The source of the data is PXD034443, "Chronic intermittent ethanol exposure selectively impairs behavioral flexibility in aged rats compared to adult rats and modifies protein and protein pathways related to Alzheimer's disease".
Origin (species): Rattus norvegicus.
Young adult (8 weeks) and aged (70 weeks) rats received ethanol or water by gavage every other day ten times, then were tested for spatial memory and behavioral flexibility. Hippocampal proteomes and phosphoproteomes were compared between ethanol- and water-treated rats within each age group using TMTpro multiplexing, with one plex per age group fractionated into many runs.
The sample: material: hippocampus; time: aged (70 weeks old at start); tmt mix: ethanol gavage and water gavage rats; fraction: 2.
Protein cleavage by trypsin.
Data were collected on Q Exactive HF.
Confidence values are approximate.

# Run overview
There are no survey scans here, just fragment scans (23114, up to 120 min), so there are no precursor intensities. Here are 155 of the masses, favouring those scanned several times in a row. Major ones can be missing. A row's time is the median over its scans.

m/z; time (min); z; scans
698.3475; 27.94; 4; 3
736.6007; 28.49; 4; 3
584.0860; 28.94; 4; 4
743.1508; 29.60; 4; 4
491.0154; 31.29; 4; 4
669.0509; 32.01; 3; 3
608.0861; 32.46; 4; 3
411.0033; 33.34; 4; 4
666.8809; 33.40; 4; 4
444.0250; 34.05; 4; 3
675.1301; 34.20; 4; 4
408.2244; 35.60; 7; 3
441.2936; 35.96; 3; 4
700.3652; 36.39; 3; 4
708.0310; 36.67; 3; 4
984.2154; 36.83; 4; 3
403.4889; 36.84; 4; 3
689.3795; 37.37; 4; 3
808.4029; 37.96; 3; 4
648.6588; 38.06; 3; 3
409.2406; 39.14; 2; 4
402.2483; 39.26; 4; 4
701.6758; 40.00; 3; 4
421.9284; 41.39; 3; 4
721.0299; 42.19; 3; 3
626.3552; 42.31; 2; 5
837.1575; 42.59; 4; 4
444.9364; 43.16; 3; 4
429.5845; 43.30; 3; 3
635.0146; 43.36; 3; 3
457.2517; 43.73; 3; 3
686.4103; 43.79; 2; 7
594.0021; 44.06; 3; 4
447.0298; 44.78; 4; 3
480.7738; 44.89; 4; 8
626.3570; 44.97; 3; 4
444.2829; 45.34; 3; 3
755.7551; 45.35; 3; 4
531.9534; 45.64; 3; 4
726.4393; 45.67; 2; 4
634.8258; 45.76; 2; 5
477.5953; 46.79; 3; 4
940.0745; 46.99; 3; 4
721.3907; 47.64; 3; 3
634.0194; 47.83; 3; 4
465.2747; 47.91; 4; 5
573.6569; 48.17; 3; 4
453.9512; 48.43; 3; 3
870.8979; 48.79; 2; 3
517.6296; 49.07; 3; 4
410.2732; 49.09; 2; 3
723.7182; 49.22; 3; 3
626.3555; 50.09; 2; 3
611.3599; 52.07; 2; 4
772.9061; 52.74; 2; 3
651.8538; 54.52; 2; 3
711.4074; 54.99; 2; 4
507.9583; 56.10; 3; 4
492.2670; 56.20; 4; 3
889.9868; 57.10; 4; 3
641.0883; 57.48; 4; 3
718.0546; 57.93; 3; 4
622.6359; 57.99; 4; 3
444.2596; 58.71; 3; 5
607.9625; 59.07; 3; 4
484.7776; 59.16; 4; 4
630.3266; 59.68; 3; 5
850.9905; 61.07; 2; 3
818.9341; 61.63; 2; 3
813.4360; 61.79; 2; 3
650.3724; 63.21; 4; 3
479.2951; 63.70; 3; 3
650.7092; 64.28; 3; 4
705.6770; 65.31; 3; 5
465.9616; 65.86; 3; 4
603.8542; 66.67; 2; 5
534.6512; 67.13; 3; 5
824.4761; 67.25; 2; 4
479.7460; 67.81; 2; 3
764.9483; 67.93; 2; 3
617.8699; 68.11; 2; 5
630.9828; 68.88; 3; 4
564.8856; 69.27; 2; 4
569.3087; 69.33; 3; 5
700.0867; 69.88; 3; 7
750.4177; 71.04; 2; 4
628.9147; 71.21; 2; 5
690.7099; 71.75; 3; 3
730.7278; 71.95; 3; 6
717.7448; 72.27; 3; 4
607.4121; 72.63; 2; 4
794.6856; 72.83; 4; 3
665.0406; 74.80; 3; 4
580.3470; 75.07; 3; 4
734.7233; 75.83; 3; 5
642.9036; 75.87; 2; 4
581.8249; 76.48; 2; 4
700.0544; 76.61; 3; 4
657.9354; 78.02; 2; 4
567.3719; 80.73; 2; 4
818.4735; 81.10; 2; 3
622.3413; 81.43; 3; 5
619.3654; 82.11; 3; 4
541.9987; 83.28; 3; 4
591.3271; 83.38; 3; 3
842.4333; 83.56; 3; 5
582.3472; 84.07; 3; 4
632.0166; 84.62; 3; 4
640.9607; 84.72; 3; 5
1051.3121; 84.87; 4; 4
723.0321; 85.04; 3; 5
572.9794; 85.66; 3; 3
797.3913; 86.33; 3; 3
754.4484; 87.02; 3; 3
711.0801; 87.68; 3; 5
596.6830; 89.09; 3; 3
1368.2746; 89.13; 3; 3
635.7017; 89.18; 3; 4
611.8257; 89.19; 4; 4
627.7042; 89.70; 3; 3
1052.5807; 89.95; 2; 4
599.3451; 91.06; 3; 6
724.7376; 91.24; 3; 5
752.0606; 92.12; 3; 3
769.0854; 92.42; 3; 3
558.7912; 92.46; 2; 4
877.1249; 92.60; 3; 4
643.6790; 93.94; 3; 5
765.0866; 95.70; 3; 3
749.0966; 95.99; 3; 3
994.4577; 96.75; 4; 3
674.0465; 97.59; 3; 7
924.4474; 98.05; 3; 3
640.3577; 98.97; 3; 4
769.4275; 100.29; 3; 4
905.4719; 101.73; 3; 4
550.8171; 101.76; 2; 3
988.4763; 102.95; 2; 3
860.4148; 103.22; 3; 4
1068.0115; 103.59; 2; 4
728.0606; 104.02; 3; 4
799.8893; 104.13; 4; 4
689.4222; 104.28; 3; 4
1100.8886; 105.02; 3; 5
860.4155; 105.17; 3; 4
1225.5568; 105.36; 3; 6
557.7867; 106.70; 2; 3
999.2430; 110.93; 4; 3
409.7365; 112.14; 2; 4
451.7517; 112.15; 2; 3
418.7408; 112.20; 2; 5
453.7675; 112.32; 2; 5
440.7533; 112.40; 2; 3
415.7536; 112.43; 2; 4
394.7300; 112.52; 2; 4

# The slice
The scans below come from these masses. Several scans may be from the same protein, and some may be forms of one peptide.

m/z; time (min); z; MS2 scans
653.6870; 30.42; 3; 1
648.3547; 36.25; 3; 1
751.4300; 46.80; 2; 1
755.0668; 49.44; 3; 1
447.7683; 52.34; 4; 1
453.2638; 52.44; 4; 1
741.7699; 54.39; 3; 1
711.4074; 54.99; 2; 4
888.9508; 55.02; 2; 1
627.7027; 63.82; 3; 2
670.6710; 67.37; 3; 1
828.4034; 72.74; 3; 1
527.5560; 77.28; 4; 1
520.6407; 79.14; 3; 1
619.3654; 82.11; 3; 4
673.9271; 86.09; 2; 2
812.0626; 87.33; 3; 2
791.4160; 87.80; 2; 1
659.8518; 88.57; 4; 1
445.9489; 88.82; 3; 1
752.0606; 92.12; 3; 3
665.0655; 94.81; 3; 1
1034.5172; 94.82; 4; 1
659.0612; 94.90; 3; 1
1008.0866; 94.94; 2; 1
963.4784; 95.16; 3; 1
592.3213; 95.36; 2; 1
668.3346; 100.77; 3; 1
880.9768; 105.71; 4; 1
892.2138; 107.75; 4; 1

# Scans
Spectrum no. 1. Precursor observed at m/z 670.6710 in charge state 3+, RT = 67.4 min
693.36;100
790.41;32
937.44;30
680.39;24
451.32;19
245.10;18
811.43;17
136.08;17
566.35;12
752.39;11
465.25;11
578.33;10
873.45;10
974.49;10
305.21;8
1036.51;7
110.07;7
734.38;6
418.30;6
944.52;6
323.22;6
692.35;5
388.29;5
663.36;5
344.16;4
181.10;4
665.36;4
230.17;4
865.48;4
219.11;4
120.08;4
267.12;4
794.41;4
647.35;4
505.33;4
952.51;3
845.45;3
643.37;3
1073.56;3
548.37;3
ID: (+304.21)-C(+57.02)LDPM(+15.99)VYMNDK(+304.21)
Estimated confidence: very high
Alternatives: -
What each peak is:
mz,ion
136.08,Y immonium
245.10,internal-PM(+15.99)
305.21,intact tag
344.16,internal-PM(+15.99)V
451.32,y1
465.25,b1
566.35,y2
578.33,b2
663.36,y3-NH3
665.36,a3
680.39,y3
693.36,b3
790.41,b4
794.41,y4-NH3
811.43,y4
873.45,b5-CH4SO
937.44,b5
974.49,y5
1036.51,b6
1073.56,y6

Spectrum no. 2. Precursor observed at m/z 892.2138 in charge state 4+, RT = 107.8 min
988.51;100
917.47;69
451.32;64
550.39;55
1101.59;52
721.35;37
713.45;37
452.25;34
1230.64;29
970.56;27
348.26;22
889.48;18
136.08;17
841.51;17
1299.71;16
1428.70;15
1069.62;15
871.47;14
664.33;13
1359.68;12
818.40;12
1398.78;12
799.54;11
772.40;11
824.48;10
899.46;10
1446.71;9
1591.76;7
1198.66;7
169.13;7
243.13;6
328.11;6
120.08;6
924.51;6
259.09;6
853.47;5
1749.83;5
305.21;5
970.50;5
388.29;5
ID: (+304.21)-M(+15.99)PDGPVALEESYSAVMGIVTEVEQYVK(+304.21)
Estimated confidence: very high
Alternatives: -
What each peak is:
mz,ion
136.08,Y immonium
243.13,internal-LE
259.09,internal-EE
305.21,intact tag
451.32,y1
452.25,b1
550.39,y2
664.33,b3
713.45,y3
721.35,b4
818.40,b5
824.48,y4-NH3
841.51,y4
853.47,b6-CH4SO
889.48,a6
899.46,b6-H2O
917.47,b6
924.51,b7-CH4SO
970.50,b7-H2O
970.56,y5
988.51,b7
1069.62,y6
1101.59,b8
1198.66,y7
1230.64,b9
1299.71,y8
1359.68,b10
1398.78,y9
1428.70,b11-H2O
1446.71,b11
1591.76,b12-H2O
1749.83,b14-H2O

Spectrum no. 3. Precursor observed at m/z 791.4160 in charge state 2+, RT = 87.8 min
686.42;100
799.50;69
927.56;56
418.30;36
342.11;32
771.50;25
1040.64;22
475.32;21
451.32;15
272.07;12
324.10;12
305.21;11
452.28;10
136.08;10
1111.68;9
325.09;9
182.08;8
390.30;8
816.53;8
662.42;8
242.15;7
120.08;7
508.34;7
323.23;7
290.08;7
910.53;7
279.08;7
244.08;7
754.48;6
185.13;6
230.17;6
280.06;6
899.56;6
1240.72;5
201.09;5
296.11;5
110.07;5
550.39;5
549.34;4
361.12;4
ID: (+304.21)-IGPNIQLAEC(+57.02)Y
Estimated confidence: very high
Alternatives: -
What each peak is:
mz,ion
136.08,Y immonium
182.08,y1
185.13,internal-LA
201.09,internal-AE
242.15,internal-IQ
272.07,internal-EC(+57.02)-H2O
290.08,internal-EC(+57.02)
305.21,intact tag
324.10,y2-H2O
342.11,y2
361.12,internal-AEC(+57.02)
390.30,a1
418.30,b1
475.32,b2
686.42,b4
771.50,a5
799.50,b5
899.56,a6
910.53,b6-NH3
927.56,b6
1040.64,b7
1111.68,b8
1240.72,b9

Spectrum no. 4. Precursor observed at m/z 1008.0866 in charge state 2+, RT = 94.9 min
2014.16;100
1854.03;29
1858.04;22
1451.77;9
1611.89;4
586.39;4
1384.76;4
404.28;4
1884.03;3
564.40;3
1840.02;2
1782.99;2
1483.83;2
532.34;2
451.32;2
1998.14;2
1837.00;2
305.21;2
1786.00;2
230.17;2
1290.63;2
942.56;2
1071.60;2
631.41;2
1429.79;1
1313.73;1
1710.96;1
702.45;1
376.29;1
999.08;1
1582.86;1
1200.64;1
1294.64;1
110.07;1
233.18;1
ID: (+304.21)-VQVALEELQDLK(+304.21) plus a sodium ion in place of a proton (+21.982 Da), site not determined
Estimated confidence: high
Alternatives: -
What each peak is:
mz,ion
305.21,intact tag
376.29,a1
404.28,b1
451.32,y1
532.34,b2
564.40,y2
631.41,b3
702.45,b4
999.08,prec-H2O 2+
1071.60,y6
1200.64,y7
1313.73,y8
1384.76,y9
1451.77,b10
1483.83,y10
1611.89,y11

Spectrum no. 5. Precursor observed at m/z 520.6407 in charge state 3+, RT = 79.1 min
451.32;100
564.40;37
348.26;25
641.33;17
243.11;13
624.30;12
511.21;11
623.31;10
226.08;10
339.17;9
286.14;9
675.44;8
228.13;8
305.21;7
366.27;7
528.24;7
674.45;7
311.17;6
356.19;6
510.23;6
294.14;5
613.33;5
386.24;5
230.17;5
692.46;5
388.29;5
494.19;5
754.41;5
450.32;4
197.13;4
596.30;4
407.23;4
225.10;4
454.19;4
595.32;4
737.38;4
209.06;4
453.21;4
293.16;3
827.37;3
ID: QNLDGLLNQLK(+304.21)
Estimated confidence: very high
Alternatives: -
What each peak is:
mz,ion
225.10,b2-H2O
226.08,b2-NH3
228.13,internal-NL
243.11,b2
286.14,internal-LDG
305.21,intact tag
339.17,b3-NH3
356.19,b3
451.32,y1
453.21,b4-H2O
454.19,b4-NH3
510.23,b5-H2O
511.21,b5-NH3
528.24,b5
564.40,y2
613.33,a6
623.31,b6-H2O
624.30,b6-NH3
641.33,b6
674.45,y3-H2O
675.44,y3-NH3
692.46,y3
737.38,b7-NH3
754.41,b7

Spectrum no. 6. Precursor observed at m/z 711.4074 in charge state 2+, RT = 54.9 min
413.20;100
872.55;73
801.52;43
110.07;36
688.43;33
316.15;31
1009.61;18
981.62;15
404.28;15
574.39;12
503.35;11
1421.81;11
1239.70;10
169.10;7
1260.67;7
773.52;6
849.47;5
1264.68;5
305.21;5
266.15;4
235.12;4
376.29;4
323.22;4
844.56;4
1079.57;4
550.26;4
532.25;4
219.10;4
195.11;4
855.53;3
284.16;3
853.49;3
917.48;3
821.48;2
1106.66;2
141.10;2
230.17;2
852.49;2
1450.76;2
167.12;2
ID: (+304.21)-VVANLAHPPAE
Estimated confidence: very high
Alternatives: -
What each peak is:
mz,ion
110.07,H immonium
141.10,internal-PA-CO
167.12,internal-PP-CO
169.10,internal-PA
195.11,internal-PP
219.10,y2
235.12,internal-HP
266.15,internal-PPA
305.21,intact tag
316.15,y3
376.29,a1
404.28,b1
413.20,y4
503.35,b2
532.25,y5-H2O
550.26,y5
574.39,b3
688.43,b4
773.52,a5
801.52,b5
844.56,a6
855.53,b6-NH3
872.55,b6
981.62,a7
1009.61,b7
1106.66,b8
1421.81,prec

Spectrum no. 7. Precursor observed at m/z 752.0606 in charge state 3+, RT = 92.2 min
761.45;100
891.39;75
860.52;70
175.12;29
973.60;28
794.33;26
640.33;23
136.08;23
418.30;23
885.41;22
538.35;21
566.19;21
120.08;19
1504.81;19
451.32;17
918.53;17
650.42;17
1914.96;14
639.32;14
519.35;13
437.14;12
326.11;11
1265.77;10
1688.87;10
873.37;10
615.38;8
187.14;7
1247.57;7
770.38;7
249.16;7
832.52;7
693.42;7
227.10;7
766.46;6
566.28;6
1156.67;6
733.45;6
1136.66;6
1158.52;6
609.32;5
ID: (+304.21)-ITNQVIYLNPPIEEC(+47.98)R
Estimated confidence: high
Alternatives: -
What each peak is:
mz,ion
136.08,Y immonium
175.12,y1
326.11,y2
418.30,b1
437.14,y3-H2O
519.35,b2
566.19,y4-H2O
566.28,internal-PPIEE
615.38,b3-H2O
733.45,a4
761.45,b4
794.33,y6
832.52,a5
860.52,b5
873.37,y7-H2O
891.39,y7
973.60,b6
1136.66,b7

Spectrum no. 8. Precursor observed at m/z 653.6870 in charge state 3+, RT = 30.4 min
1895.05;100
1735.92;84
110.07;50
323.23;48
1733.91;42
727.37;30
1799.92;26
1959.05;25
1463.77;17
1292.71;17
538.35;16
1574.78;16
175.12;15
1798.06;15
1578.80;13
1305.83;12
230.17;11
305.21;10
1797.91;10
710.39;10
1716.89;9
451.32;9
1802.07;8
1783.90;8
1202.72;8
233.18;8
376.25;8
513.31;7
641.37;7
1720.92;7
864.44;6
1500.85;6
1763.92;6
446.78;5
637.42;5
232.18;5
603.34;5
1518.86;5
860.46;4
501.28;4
ID: (+304.21)-TM(+15.99)NPSSEGLK(+304.21)DR
Estimated confidence: low
Alternatives: -
What each peak is:
mz,ion
175.12,y1
305.21,intact tag
446.78,y5 2+
603.34,b3-CH4SO
1292.71,y9
1959.05,prec

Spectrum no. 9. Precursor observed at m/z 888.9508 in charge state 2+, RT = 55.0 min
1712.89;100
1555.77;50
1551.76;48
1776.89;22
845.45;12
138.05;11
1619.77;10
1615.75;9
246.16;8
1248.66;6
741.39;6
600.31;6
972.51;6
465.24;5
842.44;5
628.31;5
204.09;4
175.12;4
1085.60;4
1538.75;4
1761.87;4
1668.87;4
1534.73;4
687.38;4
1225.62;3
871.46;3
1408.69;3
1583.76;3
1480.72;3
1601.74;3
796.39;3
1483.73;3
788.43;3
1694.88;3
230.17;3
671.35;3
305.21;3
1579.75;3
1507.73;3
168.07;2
ID: (+304.21)-C(+57.02)YLTM(+15.99)TQALEAR
Estimated confidence: high
Alternatives: -
What each peak is:
mz,ion
175.12,y1
246.16,y2
305.21,intact tag
465.24,b1
600.31,a2
628.31,b2
687.38,y6
741.39,b3
788.43,y7
842.44,b4
871.46,y8-CH4SO
972.51,y9-CH4SO
1085.60,y10-CH4SO
1225.62,b8-CH4SO
1248.66,y11-CH4SO
1776.89,prec

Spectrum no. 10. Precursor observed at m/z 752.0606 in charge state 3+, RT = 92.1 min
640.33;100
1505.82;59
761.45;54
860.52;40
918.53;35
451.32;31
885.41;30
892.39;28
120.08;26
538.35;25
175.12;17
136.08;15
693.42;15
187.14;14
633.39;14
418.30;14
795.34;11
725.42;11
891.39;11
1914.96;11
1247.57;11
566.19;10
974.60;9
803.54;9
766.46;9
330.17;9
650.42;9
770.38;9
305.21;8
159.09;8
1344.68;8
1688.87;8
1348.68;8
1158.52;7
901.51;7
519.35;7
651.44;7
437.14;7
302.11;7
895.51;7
ID: (+304.21)-ITNQVIYLNPPIEEC(+47.98)R
Estimated confidence: low
Alternatives: -
What each peak is:
mz,ion
136.08,Y immonium
175.12,y1
305.21,intact tag
418.30,b1
437.14,y3-H2O
519.35,b2
566.19,y4-H2O
633.39,b3
761.45,b4
860.52,b5
891.39,y7

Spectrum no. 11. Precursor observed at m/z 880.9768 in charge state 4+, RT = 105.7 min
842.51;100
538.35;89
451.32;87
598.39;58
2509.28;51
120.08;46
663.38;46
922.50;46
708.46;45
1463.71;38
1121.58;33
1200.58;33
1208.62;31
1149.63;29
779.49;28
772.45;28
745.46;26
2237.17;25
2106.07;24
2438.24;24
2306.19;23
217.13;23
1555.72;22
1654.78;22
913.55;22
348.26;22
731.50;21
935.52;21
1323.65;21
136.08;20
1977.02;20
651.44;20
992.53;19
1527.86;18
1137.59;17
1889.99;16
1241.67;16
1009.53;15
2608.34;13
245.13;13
ID: (+304.21)-VLTLSEDSPYETLHSFISNAVAPFFK(+304.21)
Estimated confidence: high
Alternatives: -
What each peak is:
mz,ion
120.08,F immonium
136.08,Y immonium
217.13,internal-PF-CO
245.13,internal-PF
451.32,y1
598.39,y2
731.50,b4
745.46,y3
842.51,y4
913.55,y5
1149.63,b8
1527.86,y11-NH3
1889.99,b14
1977.02,b15
2106.07,b16-H2O
2237.17,b17
2306.19,b18-H2O
2438.24,b19
2509.28,b20
2608.34,b21

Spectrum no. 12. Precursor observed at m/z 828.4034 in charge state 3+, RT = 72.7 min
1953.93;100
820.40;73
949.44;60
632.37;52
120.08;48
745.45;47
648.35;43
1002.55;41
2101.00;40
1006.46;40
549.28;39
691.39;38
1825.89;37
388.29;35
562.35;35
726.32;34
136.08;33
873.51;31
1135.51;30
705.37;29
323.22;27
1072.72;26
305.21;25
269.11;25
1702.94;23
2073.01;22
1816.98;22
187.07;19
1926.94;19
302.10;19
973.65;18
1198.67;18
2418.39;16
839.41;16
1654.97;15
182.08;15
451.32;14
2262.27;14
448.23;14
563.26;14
ID: (+304.21)-EDVGDEGEEEK(+304.21)EFISY
Estimated confidence: very high
Alternatives: -
What each peak is:
mz,ion
120.08,F immonium
136.08,Y immonium
182.08,y1
269.11,y2
302.10,internal-GDE
305.21,intact tag
549.28,b2
648.35,b3
691.39,internal-EEK(+304.21)
705.37,b4
820.40,b5
949.44,b6
1006.46,b7
1135.51,b8
1825.89,b11

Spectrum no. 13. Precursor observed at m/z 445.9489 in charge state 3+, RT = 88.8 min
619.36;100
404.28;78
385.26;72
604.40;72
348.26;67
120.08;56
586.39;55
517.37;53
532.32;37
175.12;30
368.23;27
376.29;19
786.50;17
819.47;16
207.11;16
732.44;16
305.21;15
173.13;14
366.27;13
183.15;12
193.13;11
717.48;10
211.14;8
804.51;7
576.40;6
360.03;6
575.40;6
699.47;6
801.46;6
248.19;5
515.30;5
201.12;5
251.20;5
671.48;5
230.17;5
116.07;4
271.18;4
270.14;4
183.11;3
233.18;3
ID: (+304.21)-VLSLSFPIR
Estimated confidence: very high
Alternatives: -
What each peak is:
mz,ion
120.08,F immonium
173.13,internal-LS-CO
175.12,y1
183.11,internal-LS-H2O
183.15,internal-PI-CO
193.13,y3 2+
201.12,internal-LS
211.14,internal-PI
271.18,y2-NH3
305.21,intact tag
368.23,y3-NH3
376.29,a1
385.26,y3
404.28,b1
515.30,y4-NH3
517.37,b2
532.32,y4
576.40,a3
586.39,b3-H2O
604.40,b3
619.36,y5
699.47,b4-H2O
717.48,b4
732.44,y6
786.50,b5-H2O
801.46,y7-H2O
804.51,b5
819.47,y7

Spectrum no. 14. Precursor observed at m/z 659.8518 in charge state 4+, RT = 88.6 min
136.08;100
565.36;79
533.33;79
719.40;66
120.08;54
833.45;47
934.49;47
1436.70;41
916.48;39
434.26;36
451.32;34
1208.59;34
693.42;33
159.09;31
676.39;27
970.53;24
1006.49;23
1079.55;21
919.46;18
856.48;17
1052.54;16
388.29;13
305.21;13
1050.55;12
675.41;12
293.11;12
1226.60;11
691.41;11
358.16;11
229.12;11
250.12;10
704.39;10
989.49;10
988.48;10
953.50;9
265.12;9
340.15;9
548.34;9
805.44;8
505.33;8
ID: (+304.21)-EVWNTYELDLVNYQNK(+304.21)
Estimated confidence: very high
Alternatives: -
What each peak is:
mz,ion
136.08,Y immonium
159.09,W immonium
229.12,internal-LD
265.12,internal-TY
293.11,internal-YE
305.21,intact tag
340.15,internal-ELD-H2O
358.16,internal-ELD
434.26,b1
451.32,y1
505.33,a2
533.33,b2
548.34,y2-NH3
565.36,y2
675.41,y3-H2O
676.39,y3-NH3
691.41,a3
693.42,y3
719.40,b3
833.45,b4
856.48,y4
916.48,b5-H2O
934.49,b5
953.50,y5-NH3
970.53,y5
1052.54,y14 2+
1079.55,b6-H2O
1208.59,b7-H2O
1226.60,b7
1436.70,b9-H2O

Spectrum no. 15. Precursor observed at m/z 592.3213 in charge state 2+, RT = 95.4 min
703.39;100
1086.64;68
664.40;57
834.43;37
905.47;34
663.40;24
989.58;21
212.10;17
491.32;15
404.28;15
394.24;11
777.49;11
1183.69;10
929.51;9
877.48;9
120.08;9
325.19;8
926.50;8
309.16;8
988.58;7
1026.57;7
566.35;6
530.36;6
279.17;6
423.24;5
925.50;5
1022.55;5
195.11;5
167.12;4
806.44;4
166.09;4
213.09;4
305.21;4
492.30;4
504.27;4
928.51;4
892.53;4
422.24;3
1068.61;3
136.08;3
ID: (+304.21)-VSPDMAIF
Estimated confidence: very high
Alternatives: -
What each peak is:
mz,ion
120.08,F immonium
166.09,y1
279.17,y2
305.21,intact tag
404.28,b1
491.32,b2
703.39,b4
806.44,a5
834.43,b5
877.48,a6
905.47,b6

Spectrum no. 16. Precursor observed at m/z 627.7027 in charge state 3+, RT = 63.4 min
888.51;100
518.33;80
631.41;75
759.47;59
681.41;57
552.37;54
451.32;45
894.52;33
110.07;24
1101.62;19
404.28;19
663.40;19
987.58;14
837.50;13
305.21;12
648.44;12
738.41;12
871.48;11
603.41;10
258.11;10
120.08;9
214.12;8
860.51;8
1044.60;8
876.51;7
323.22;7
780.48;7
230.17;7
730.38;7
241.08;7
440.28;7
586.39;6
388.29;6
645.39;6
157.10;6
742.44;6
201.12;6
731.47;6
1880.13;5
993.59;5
ID: (+304.21)-VNLQEVGGVETK(+304.21)
Estimated confidence: very high
Alternatives: -
What each peak is:
mz,ion
157.10,internal-VG
214.12,internal-VGG
258.11,internal-QE
305.21,intact tag
404.28,b1
451.32,y1
518.33,b2
552.37,y2
603.41,a3
631.41,b3
663.40,y3-H2O
681.41,y3
731.47,a4
742.44,b4-NH3
759.47,b4
780.48,y4
837.50,y5
860.51,a5
871.48,b5-NH3
876.51,y6-H2O
888.51,b5
894.52,y6
987.58,b6
993.59,y7
1044.60,b7
1101.62,b8

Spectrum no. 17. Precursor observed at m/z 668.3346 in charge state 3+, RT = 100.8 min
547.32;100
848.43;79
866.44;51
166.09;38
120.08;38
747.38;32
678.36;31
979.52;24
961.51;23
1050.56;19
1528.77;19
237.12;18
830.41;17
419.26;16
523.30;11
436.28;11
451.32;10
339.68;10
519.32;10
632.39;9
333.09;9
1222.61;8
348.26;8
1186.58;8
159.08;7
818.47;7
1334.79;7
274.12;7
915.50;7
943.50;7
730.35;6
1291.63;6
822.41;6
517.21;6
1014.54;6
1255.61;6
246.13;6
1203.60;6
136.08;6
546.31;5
ID: (+304.21)-NQMSTIAGDC(+57.02)LLSAAF
Estimated confidence: very high
Alternatives: -
What each peak is:
mz,ion
120.08,F immonium
159.08,internal-SA
166.09,y1
237.12,y2
246.13,internal-C(+57.02)L-CO
274.12,internal-C(+57.02)L
333.09,internal-GDC(+57.02)
419.26,b1
519.32,a2
547.32,b2
678.36,b3
747.38,b4-H2O
848.43,b5-H2O
866.44,b5
961.51,b6-H2O
979.52,b6
1050.56,b7
1222.61,b9

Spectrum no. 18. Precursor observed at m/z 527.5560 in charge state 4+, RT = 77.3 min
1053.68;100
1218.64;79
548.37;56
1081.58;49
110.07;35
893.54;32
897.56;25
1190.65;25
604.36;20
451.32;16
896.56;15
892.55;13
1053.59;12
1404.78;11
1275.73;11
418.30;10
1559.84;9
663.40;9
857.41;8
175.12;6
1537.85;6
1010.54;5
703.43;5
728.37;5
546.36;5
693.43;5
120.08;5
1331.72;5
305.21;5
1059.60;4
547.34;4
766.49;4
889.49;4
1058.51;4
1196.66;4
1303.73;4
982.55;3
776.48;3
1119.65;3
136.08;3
ID: unidentified

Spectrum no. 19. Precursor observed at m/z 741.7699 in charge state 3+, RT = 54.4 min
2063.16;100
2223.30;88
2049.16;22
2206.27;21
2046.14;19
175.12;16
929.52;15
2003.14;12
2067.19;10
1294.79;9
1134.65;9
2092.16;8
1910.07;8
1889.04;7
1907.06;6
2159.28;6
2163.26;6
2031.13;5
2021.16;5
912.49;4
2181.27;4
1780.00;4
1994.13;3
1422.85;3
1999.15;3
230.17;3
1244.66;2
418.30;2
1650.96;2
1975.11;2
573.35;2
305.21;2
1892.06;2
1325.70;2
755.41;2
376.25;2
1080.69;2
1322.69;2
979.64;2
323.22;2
ID: (+304.21)-IK(+304.21)ETVDQVEELRR
Estimated confidence: very high
Alternatives: -
What each peak is:
mz,ion
175.12,y1
305.21,intact tag
418.30,b1
573.35,y4
912.49,y7-NH3
929.52,y7
979.64,b3
1080.69,b4
1244.66,y10
1294.79,b6
1422.85,b7
1650.96,b9
1780.00,b10
2223.30,prec

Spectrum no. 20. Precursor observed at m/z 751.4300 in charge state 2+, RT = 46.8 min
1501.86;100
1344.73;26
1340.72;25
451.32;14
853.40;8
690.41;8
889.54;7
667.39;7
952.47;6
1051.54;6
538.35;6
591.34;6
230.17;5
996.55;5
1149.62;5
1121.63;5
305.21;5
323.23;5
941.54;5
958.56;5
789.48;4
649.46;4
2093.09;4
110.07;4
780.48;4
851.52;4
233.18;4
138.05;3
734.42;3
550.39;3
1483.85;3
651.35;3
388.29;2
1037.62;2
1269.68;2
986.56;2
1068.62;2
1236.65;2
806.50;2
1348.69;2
ID: (+304.21)-C(+57.02)SVSDVVK(+304.21)
Estimated confidence: very high
Alternatives: -
What each peak is:
mz,ion
305.21,intact tag
451.32,y1
550.39,y2
649.46,y3
651.35,b3
851.52,y5
853.40,b5
952.47,b6
1037.62,y7
1051.54,b7
1501.86,prec

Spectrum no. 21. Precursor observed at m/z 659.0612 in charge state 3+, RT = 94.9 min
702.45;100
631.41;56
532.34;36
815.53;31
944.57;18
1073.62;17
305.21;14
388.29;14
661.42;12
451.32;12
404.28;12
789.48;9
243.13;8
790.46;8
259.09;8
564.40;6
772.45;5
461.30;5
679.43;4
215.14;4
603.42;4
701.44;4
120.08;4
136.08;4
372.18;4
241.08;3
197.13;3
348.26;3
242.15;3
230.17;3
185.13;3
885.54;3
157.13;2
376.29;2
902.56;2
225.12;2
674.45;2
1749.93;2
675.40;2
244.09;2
Against scan 4, this peptide measures about 40.00 Da lighter. Shared peaks include that scan's b1, b2, b3, b4, y1 and y2.
ID: (+304.21)-VQVALEELQD(-18.01)LK(+304.21)
Estimated confidence: moderate
Alternatives: -
What each peak is:
mz,ion
157.13,internal-AL-CO
185.13,internal-AL
215.14,internal-LE-CO
225.12,internal-LE-H2O
241.08,internal-EE-H2O
242.15,internal-LQ
243.13,internal-LE
259.09,internal-EE
305.21,intact tag
372.18,internal-LEE
376.29,a1
404.28,b1
451.32,y1
532.34,b2
564.40,y2
603.42,a3
631.41,b3
661.42,y3
674.45,a4
702.45,b4
772.45,y4-NH3
789.48,y4
815.53,b5
885.54,y5-NH3
902.56,y5
944.57,b6
1073.62,b7

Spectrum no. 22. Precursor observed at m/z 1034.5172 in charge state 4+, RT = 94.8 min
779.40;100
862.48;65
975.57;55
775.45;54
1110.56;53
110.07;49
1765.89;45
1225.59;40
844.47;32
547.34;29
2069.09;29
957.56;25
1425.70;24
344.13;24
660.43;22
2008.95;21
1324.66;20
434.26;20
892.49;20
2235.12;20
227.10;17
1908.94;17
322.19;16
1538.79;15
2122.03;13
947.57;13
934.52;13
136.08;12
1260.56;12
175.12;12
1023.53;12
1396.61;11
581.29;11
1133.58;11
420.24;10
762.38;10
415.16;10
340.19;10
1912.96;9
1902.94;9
ID: (+304.21)-ELLDSLPMDAYTHGC(+57.02)ILHPELTVDSMIPAYATTR
Estimated confidence: high
Alternatives: -
What each peak is:
mz,ion
110.07,H immonium
136.08,Y immonium
175.12,y1
227.10,internal-PE
340.19,internal-PEL
344.13,internal-PMD
415.16,internal-PMDA
434.26,b1
547.34,b2
660.43,b3
762.38,y7-NH3
775.45,b4
779.40,y7
844.47,b5-H2O
862.48,b5
892.49,y8
947.57,a6
957.56,b6-H2O
975.57,b6
1023.53,y9
1110.56,y10
1225.59,y11
1324.66,y12
1425.70,y13
1538.79,y14

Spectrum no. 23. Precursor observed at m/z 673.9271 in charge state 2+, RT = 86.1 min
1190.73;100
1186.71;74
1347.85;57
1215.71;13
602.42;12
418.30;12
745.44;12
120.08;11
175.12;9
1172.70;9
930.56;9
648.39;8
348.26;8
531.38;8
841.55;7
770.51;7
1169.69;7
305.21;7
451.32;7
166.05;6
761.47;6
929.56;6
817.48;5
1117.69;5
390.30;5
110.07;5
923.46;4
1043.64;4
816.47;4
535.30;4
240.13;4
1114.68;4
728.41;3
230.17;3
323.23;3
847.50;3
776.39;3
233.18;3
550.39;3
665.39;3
ID: (+304.21)-LLAPAALAFR
Estimated confidence: very high
Alternatives: -
What each peak is:
mz,ion
120.08,F immonium
175.12,y1
240.13,internal-APA
305.21,intact tag
390.30,a1
418.30,b1
531.38,b2
602.42,b3
648.39,y6
728.41,y7-NH3
745.44,y7
770.51,b5
816.47,y8
841.55,b6
929.56,y9

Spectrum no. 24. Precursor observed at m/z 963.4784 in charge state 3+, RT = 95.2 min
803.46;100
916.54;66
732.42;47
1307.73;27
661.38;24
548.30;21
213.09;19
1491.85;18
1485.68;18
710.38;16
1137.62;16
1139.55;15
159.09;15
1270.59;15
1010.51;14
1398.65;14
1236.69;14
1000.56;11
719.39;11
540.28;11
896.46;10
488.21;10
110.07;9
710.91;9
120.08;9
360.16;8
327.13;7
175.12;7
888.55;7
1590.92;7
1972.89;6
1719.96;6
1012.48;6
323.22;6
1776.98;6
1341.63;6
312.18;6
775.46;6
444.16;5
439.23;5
ID: (+304.21)-QDLAAIPDFQSGAMENWGLTTYR
Estimated confidence: very high
Alternatives: -
What each peak is:
mz,ion
120.08,F immonium
159.09,W immonium
175.12,y1
213.09,internal-PD
360.16,internal-PDF
439.23,y3
488.21,internal-PDFQ
540.28,y4
548.30,b2
661.38,b3
710.38,y6
732.42,b4
775.46,a5
803.46,b5
888.55,a6
896.46,y7
916.54,b6
1010.51,y8
1139.55,y9
1270.59,y10
1341.63,y11
1398.65,y12
1485.68,y13
1972.89,y17

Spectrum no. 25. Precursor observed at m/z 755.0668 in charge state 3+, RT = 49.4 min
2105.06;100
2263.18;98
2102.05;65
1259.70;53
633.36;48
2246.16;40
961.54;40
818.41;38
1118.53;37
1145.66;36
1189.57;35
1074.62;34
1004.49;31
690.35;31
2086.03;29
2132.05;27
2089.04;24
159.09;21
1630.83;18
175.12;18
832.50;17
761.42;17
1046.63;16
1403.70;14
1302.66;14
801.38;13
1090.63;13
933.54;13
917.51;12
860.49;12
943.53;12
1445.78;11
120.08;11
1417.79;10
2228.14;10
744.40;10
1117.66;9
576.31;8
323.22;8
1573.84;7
ID: (+304.21)-RGDQVTLANWQNNSSLR
Estimated confidence: very high
Alternatives: -
What each peak is:
mz,ion
159.09,W immonium
175.12,y1
576.31,y5
633.36,b3
690.35,y6
744.40,b4-NH3
761.42,b4
801.38,y7-NH3
818.41,y7
832.50,a5
860.49,b5
933.54,a6
943.53,b6-H2O
961.54,b6
1004.49,y8
1046.63,a7
1074.62,b7
1117.66,a8
1118.53,y9
1145.66,b8
1189.57,y10
1259.70,b9
1302.66,y11
1403.70,y12
1417.79,a10
1445.78,b10
1573.84,b11
1630.83,y14
2263.18,prec

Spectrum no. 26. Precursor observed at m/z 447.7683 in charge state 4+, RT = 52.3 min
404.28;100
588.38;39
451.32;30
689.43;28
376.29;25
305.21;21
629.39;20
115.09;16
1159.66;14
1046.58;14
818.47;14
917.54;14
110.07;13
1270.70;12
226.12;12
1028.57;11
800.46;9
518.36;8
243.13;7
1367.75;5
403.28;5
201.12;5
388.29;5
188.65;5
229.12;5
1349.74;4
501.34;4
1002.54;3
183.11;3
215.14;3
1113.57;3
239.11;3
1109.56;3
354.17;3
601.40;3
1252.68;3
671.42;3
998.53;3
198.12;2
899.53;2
ID: (+304.21)-VPQIEVETHK(+304.21)
Estimated confidence: very high
Alternatives: -
What each peak is:
mz,ion
110.07,H immonium
198.12,internal-PQ-CO
201.12,internal-EV-CO
215.14,internal-IE-CO
226.12,internal-PQ
229.12,internal-EV
239.11,internal-TH
243.13,internal-IE
305.21,intact tag
376.29,a1
404.28,b1
451.32,y1
501.34,b2
588.38,y2
601.40,a3
629.39,b3
671.42,y3-H2O
689.43,y3
800.46,y4-H2O
818.47,y4
899.53,y5-H2O
917.54,y5
1028.57,y6-H2O
1046.58,y6
1159.66,y7
1270.70,y8-NH3
1367.75,y9-NH3

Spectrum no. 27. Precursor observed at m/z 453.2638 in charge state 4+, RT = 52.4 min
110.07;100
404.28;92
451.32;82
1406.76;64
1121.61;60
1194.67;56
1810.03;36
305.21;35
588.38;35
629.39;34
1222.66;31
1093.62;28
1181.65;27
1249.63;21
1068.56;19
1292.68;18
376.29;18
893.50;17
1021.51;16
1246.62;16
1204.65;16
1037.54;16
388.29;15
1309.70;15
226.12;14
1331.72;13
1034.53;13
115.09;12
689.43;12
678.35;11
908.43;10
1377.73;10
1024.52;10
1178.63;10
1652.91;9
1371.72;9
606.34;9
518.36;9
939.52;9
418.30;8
Compared with scan 26, this peptide measures about 21.98 Da heavier. Shared peaks include scan 26's b1, b3, y1, y2 and y3. Shifted by that mass: that scan's y6 to 1068.56, y7 to 1181.65.
ID: (+304.21)-VPQIEVETHK(+304.21) + a sodium ion in place of a proton (+21.982 Da) (site open)
Estimated confidence: high
Alternatives: -
What each peak is:
mz,ion
110.07,H immonium
226.12,internal-PQ
305.21,intact tag
376.29,a1
404.28,b1
451.32,y1
588.38,y2
629.39,b3
689.43,y3
893.50,b5
1068.56,y6
1093.62,a7
1121.61,b7
1181.65,y7
1194.67,a8
1204.65,b8-H2O
1222.66,b8
1292.68,y8-NH3
1309.70,y8
1406.76,y9
1810.03,prec

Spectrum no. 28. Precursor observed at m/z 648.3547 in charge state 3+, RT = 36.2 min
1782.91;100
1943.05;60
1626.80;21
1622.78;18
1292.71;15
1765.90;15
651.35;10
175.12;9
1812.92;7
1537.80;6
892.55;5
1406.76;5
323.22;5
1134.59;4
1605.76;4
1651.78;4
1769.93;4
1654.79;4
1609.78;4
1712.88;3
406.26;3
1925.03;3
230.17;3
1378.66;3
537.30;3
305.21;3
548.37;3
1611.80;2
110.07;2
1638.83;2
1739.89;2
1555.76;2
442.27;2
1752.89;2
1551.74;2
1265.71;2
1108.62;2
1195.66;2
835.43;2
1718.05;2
ID: (+304.21)-TMNPSSEGLK(+304.21)DR
Estimated confidence: very high
Alternatives: -
What each peak is:
mz,ion
175.12,y1
305.21,intact tag
406.26,b1
537.30,b2
651.35,b3
835.43,b5
892.55,y5
1195.66,y8
1292.71,y9
1406.76,y10
1537.80,y11
1943.05,prec

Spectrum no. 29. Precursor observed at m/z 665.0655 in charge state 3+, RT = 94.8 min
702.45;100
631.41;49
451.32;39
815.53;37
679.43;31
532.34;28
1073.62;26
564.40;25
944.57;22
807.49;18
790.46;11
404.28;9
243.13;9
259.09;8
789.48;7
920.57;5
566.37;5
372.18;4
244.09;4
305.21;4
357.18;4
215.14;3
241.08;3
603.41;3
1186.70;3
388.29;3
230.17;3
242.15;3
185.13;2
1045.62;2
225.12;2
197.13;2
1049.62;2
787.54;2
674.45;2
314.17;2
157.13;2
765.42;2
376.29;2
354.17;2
Relative to scan 4, the neutral mass is about 21.98 Da lighter. Recurring here: that scan's b1, b2, b3, b4, y1 and y2. Shifted by that mass: scan 4's y6 to 1049.62.
ID: (+304.21)-VQVALEELQDLK(+304.21)
Estimated confidence: very high
Alternatives: -
What each peak is:
mz,ion
157.13,internal-AL-CO
185.13,internal-AL
215.14,internal-LE-CO
225.12,internal-LE-H2O
241.08,internal-EE-H2O
242.15,internal-LQ
243.13,internal-LE
244.09,internal-QD
259.09,internal-EE
305.21,intact tag
314.17,internal-ALE
354.17,internal-LEE-H2O
357.18,internal-LQD
372.18,internal-LEE
376.29,a1
404.28,b1
451.32,y1
532.34,b2
564.40,y2
603.41,a3
631.41,b3
674.45,a4
679.43,y3
702.45,b4
787.54,a5
789.48,y4-H2O
790.46,y4-NH3
807.49,y4
815.53,b5
920.57,y5
944.57,b6
1045.62,a7
1049.62,y6
1073.62,b7
1186.70,b8

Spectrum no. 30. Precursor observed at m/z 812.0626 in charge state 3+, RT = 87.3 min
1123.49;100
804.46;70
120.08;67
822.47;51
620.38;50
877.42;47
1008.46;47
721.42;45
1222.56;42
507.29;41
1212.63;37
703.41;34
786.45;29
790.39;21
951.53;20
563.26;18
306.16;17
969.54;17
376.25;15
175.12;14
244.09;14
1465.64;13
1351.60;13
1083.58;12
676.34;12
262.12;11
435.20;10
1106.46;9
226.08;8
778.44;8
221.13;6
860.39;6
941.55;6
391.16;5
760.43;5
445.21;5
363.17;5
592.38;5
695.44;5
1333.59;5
ID: (+304.21)-AMLTTFNEVDMSNIQEMR
Estimated confidence: very high
Alternatives: -
What each peak is:
mz,ion
120.08,F immonium
175.12,y1
226.08,internal-NE-H2O
244.09,internal-NE
262.12,internal-FN
306.16,y2
363.17,internal-TFN
376.25,b1
391.16,internal-FNE
435.20,y3
507.29,b2
563.26,y4
592.38,a3
620.38,b3
676.34,y5
703.41,b4-H2O
721.42,b4
790.39,y6
804.46,b5-H2O
822.47,b5
860.39,y7-NH3
877.42,y7
941.55,a6
951.53,b6-H2O
969.54,b6
1008.46,y8
1083.58,b7
1106.46,y9-NH3
1123.49,y9
1212.63,b8
1222.56,y10
1333.59,y11-H2O
1351.60,y11
1465.64,y12

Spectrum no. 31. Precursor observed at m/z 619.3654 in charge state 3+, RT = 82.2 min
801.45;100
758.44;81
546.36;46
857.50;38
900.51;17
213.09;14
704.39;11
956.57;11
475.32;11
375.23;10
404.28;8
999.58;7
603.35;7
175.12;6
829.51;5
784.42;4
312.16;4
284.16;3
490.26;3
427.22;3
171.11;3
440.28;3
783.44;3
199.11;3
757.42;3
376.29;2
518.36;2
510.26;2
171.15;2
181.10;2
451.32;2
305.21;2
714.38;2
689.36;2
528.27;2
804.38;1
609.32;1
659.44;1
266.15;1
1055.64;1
ID: (+304.21)-VAAPDVVVPTLDTVR
Estimated confidence: very high
Alternatives: -
What each peak is:
mz,ion
171.11,internal-PT-CO
175.12,y1
181.10,internal-PT-H2O
199.11,internal-PT
213.09,internal-PD
305.21,intact tag
312.16,internal-PDV
375.23,y3
376.29,a1
404.28,b1
427.22,internal-PTLD
475.32,b2
490.26,y4
518.36,a3
528.27,internal-PTLDT
546.36,b3
603.35,y5
704.39,y6
758.44,b5
783.44,y7-H2O
784.42,y7-NH3
801.45,y7
829.51,a6
857.50,b6
900.51,y8
956.57,b7
999.58,y9
1055.64,b8

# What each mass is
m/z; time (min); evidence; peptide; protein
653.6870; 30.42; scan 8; (+304.21)-TM(+15.99)NPSSEGLK(+304.21)DR (uncertain); Dync1h1, if the peptide is right
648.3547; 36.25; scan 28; (+304.21)-TMNPSSEGLK(+304.21)DR; Dync1h1
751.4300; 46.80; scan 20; (+304.21)-C(+57.02)SVSDVVK(+304.21); Pdk2
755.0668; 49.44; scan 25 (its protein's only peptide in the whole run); (+304.21)-RGDQVTLANWQNNSSLR; Eif2b4 (rests on one peptide)
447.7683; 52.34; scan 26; (+304.21)-VPQIEVETHK(+304.21); Dync1h1
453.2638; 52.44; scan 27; (+304.21)-VPQIEVETHK(+304.21) + a sodium ion in place of a proton (+21.982 Da) (site open); Dync1h1
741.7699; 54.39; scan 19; (+304.21)-IK(+304.21)ETVDQVEELRR; Dync1h1
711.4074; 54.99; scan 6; (+304.21)-VVANLAHPPAE; Ptk2b
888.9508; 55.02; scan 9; (+304.21)-C(+57.02)YLTM(+15.99)TQALEAR; Dync1h1
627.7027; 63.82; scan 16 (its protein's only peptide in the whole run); (+304.21)-VNLQEVGGVETK(+304.21); Snx25 (rests on one peptide)
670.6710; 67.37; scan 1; (+304.21)-C(+57.02)LDPM(+15.99)VYMNDK(+304.21); Ptk2b
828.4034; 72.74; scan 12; (+304.21)-EDVGDEGEEEK(+304.21)EFISY; Dync1h1
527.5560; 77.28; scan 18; unlabelled; -
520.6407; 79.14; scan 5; QNLDGLLNQLK(+304.21); Dync1h1
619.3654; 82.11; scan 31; (+304.21)-VAAPDVVVPTLDTVR; Dync1h1
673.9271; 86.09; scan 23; (+304.21)-LLAPAALAFR; Adgrb2
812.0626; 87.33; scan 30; (+304.21)-AMLTTFNEVDMSNIQEMR; Dlst
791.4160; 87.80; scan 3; (+304.21)-IGPNIQLAEC(+57.02)Y; Ptk2b
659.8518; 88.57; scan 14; (+304.21)-EVWNTYELDLVNYQNK(+304.21); Dync1h1
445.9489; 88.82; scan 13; (+304.21)-VLSLSFPIR; Glud1
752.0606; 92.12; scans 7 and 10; (+304.21)-ITNQVIYLNPPIEEC(+47.98)R; Dync1h1
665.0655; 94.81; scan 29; (+304.21)-VQVALEELQDLK(+304.21); Dync1h1
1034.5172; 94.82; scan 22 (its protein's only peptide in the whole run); (+304.21)-ELLDSLPMDAYTHGC(+57.02)ILHPELTVDSMIPAYATTR; Gdap1 (rests on one peptide)
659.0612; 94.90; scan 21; (+304.21)-VQVALEELQD(-18.01)LK(+304.21) (uncertain); Dync1h1, if the peptide is right
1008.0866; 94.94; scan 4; (+304.21)-VQVALEELQDLK(+304.21) and a sodium ion in place of a proton (+21.982 Da), position not fixed by the fragments; Dync1h1
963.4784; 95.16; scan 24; (+304.21)-QDLAAIPDFQSGAMENWGLTTYR; Erap1
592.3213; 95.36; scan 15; (+304.21)-VSPDMAIF; Dync1h1
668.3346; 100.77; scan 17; (+304.21)-NQMSTIAGDC(+57.02)LLSAAF; Dync1h1
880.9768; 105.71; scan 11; (+304.21)-VLTLSEDSPYETLHSFISNAVAPFFK(+304.21); Dync1h1
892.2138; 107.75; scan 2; (+304.21)-M(+15.99)PDGPVALEESYSAVMGIVTEVEQYVK(+304.21); a variant or close relative of Dync1h1

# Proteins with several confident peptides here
- Scans 1, 3 and 6: 3 peptides of Protein-tyrosine kinase 2-beta (Ptk2b, P70600). These scans cover residues 80-90, 828-838 and 999-1009 of its 1009 residues.
- Scans 2, 4, 5, 7, 9, 11, 12, 14, 15, 17, 19, 26, 27, 28, 29 and 31: 14 peptides of Cytoplasmic dynein 1 heavy chain 1 (Dync1h1, P38650) or of its close relatives. Scans 8, 10 and 21 may belong here too.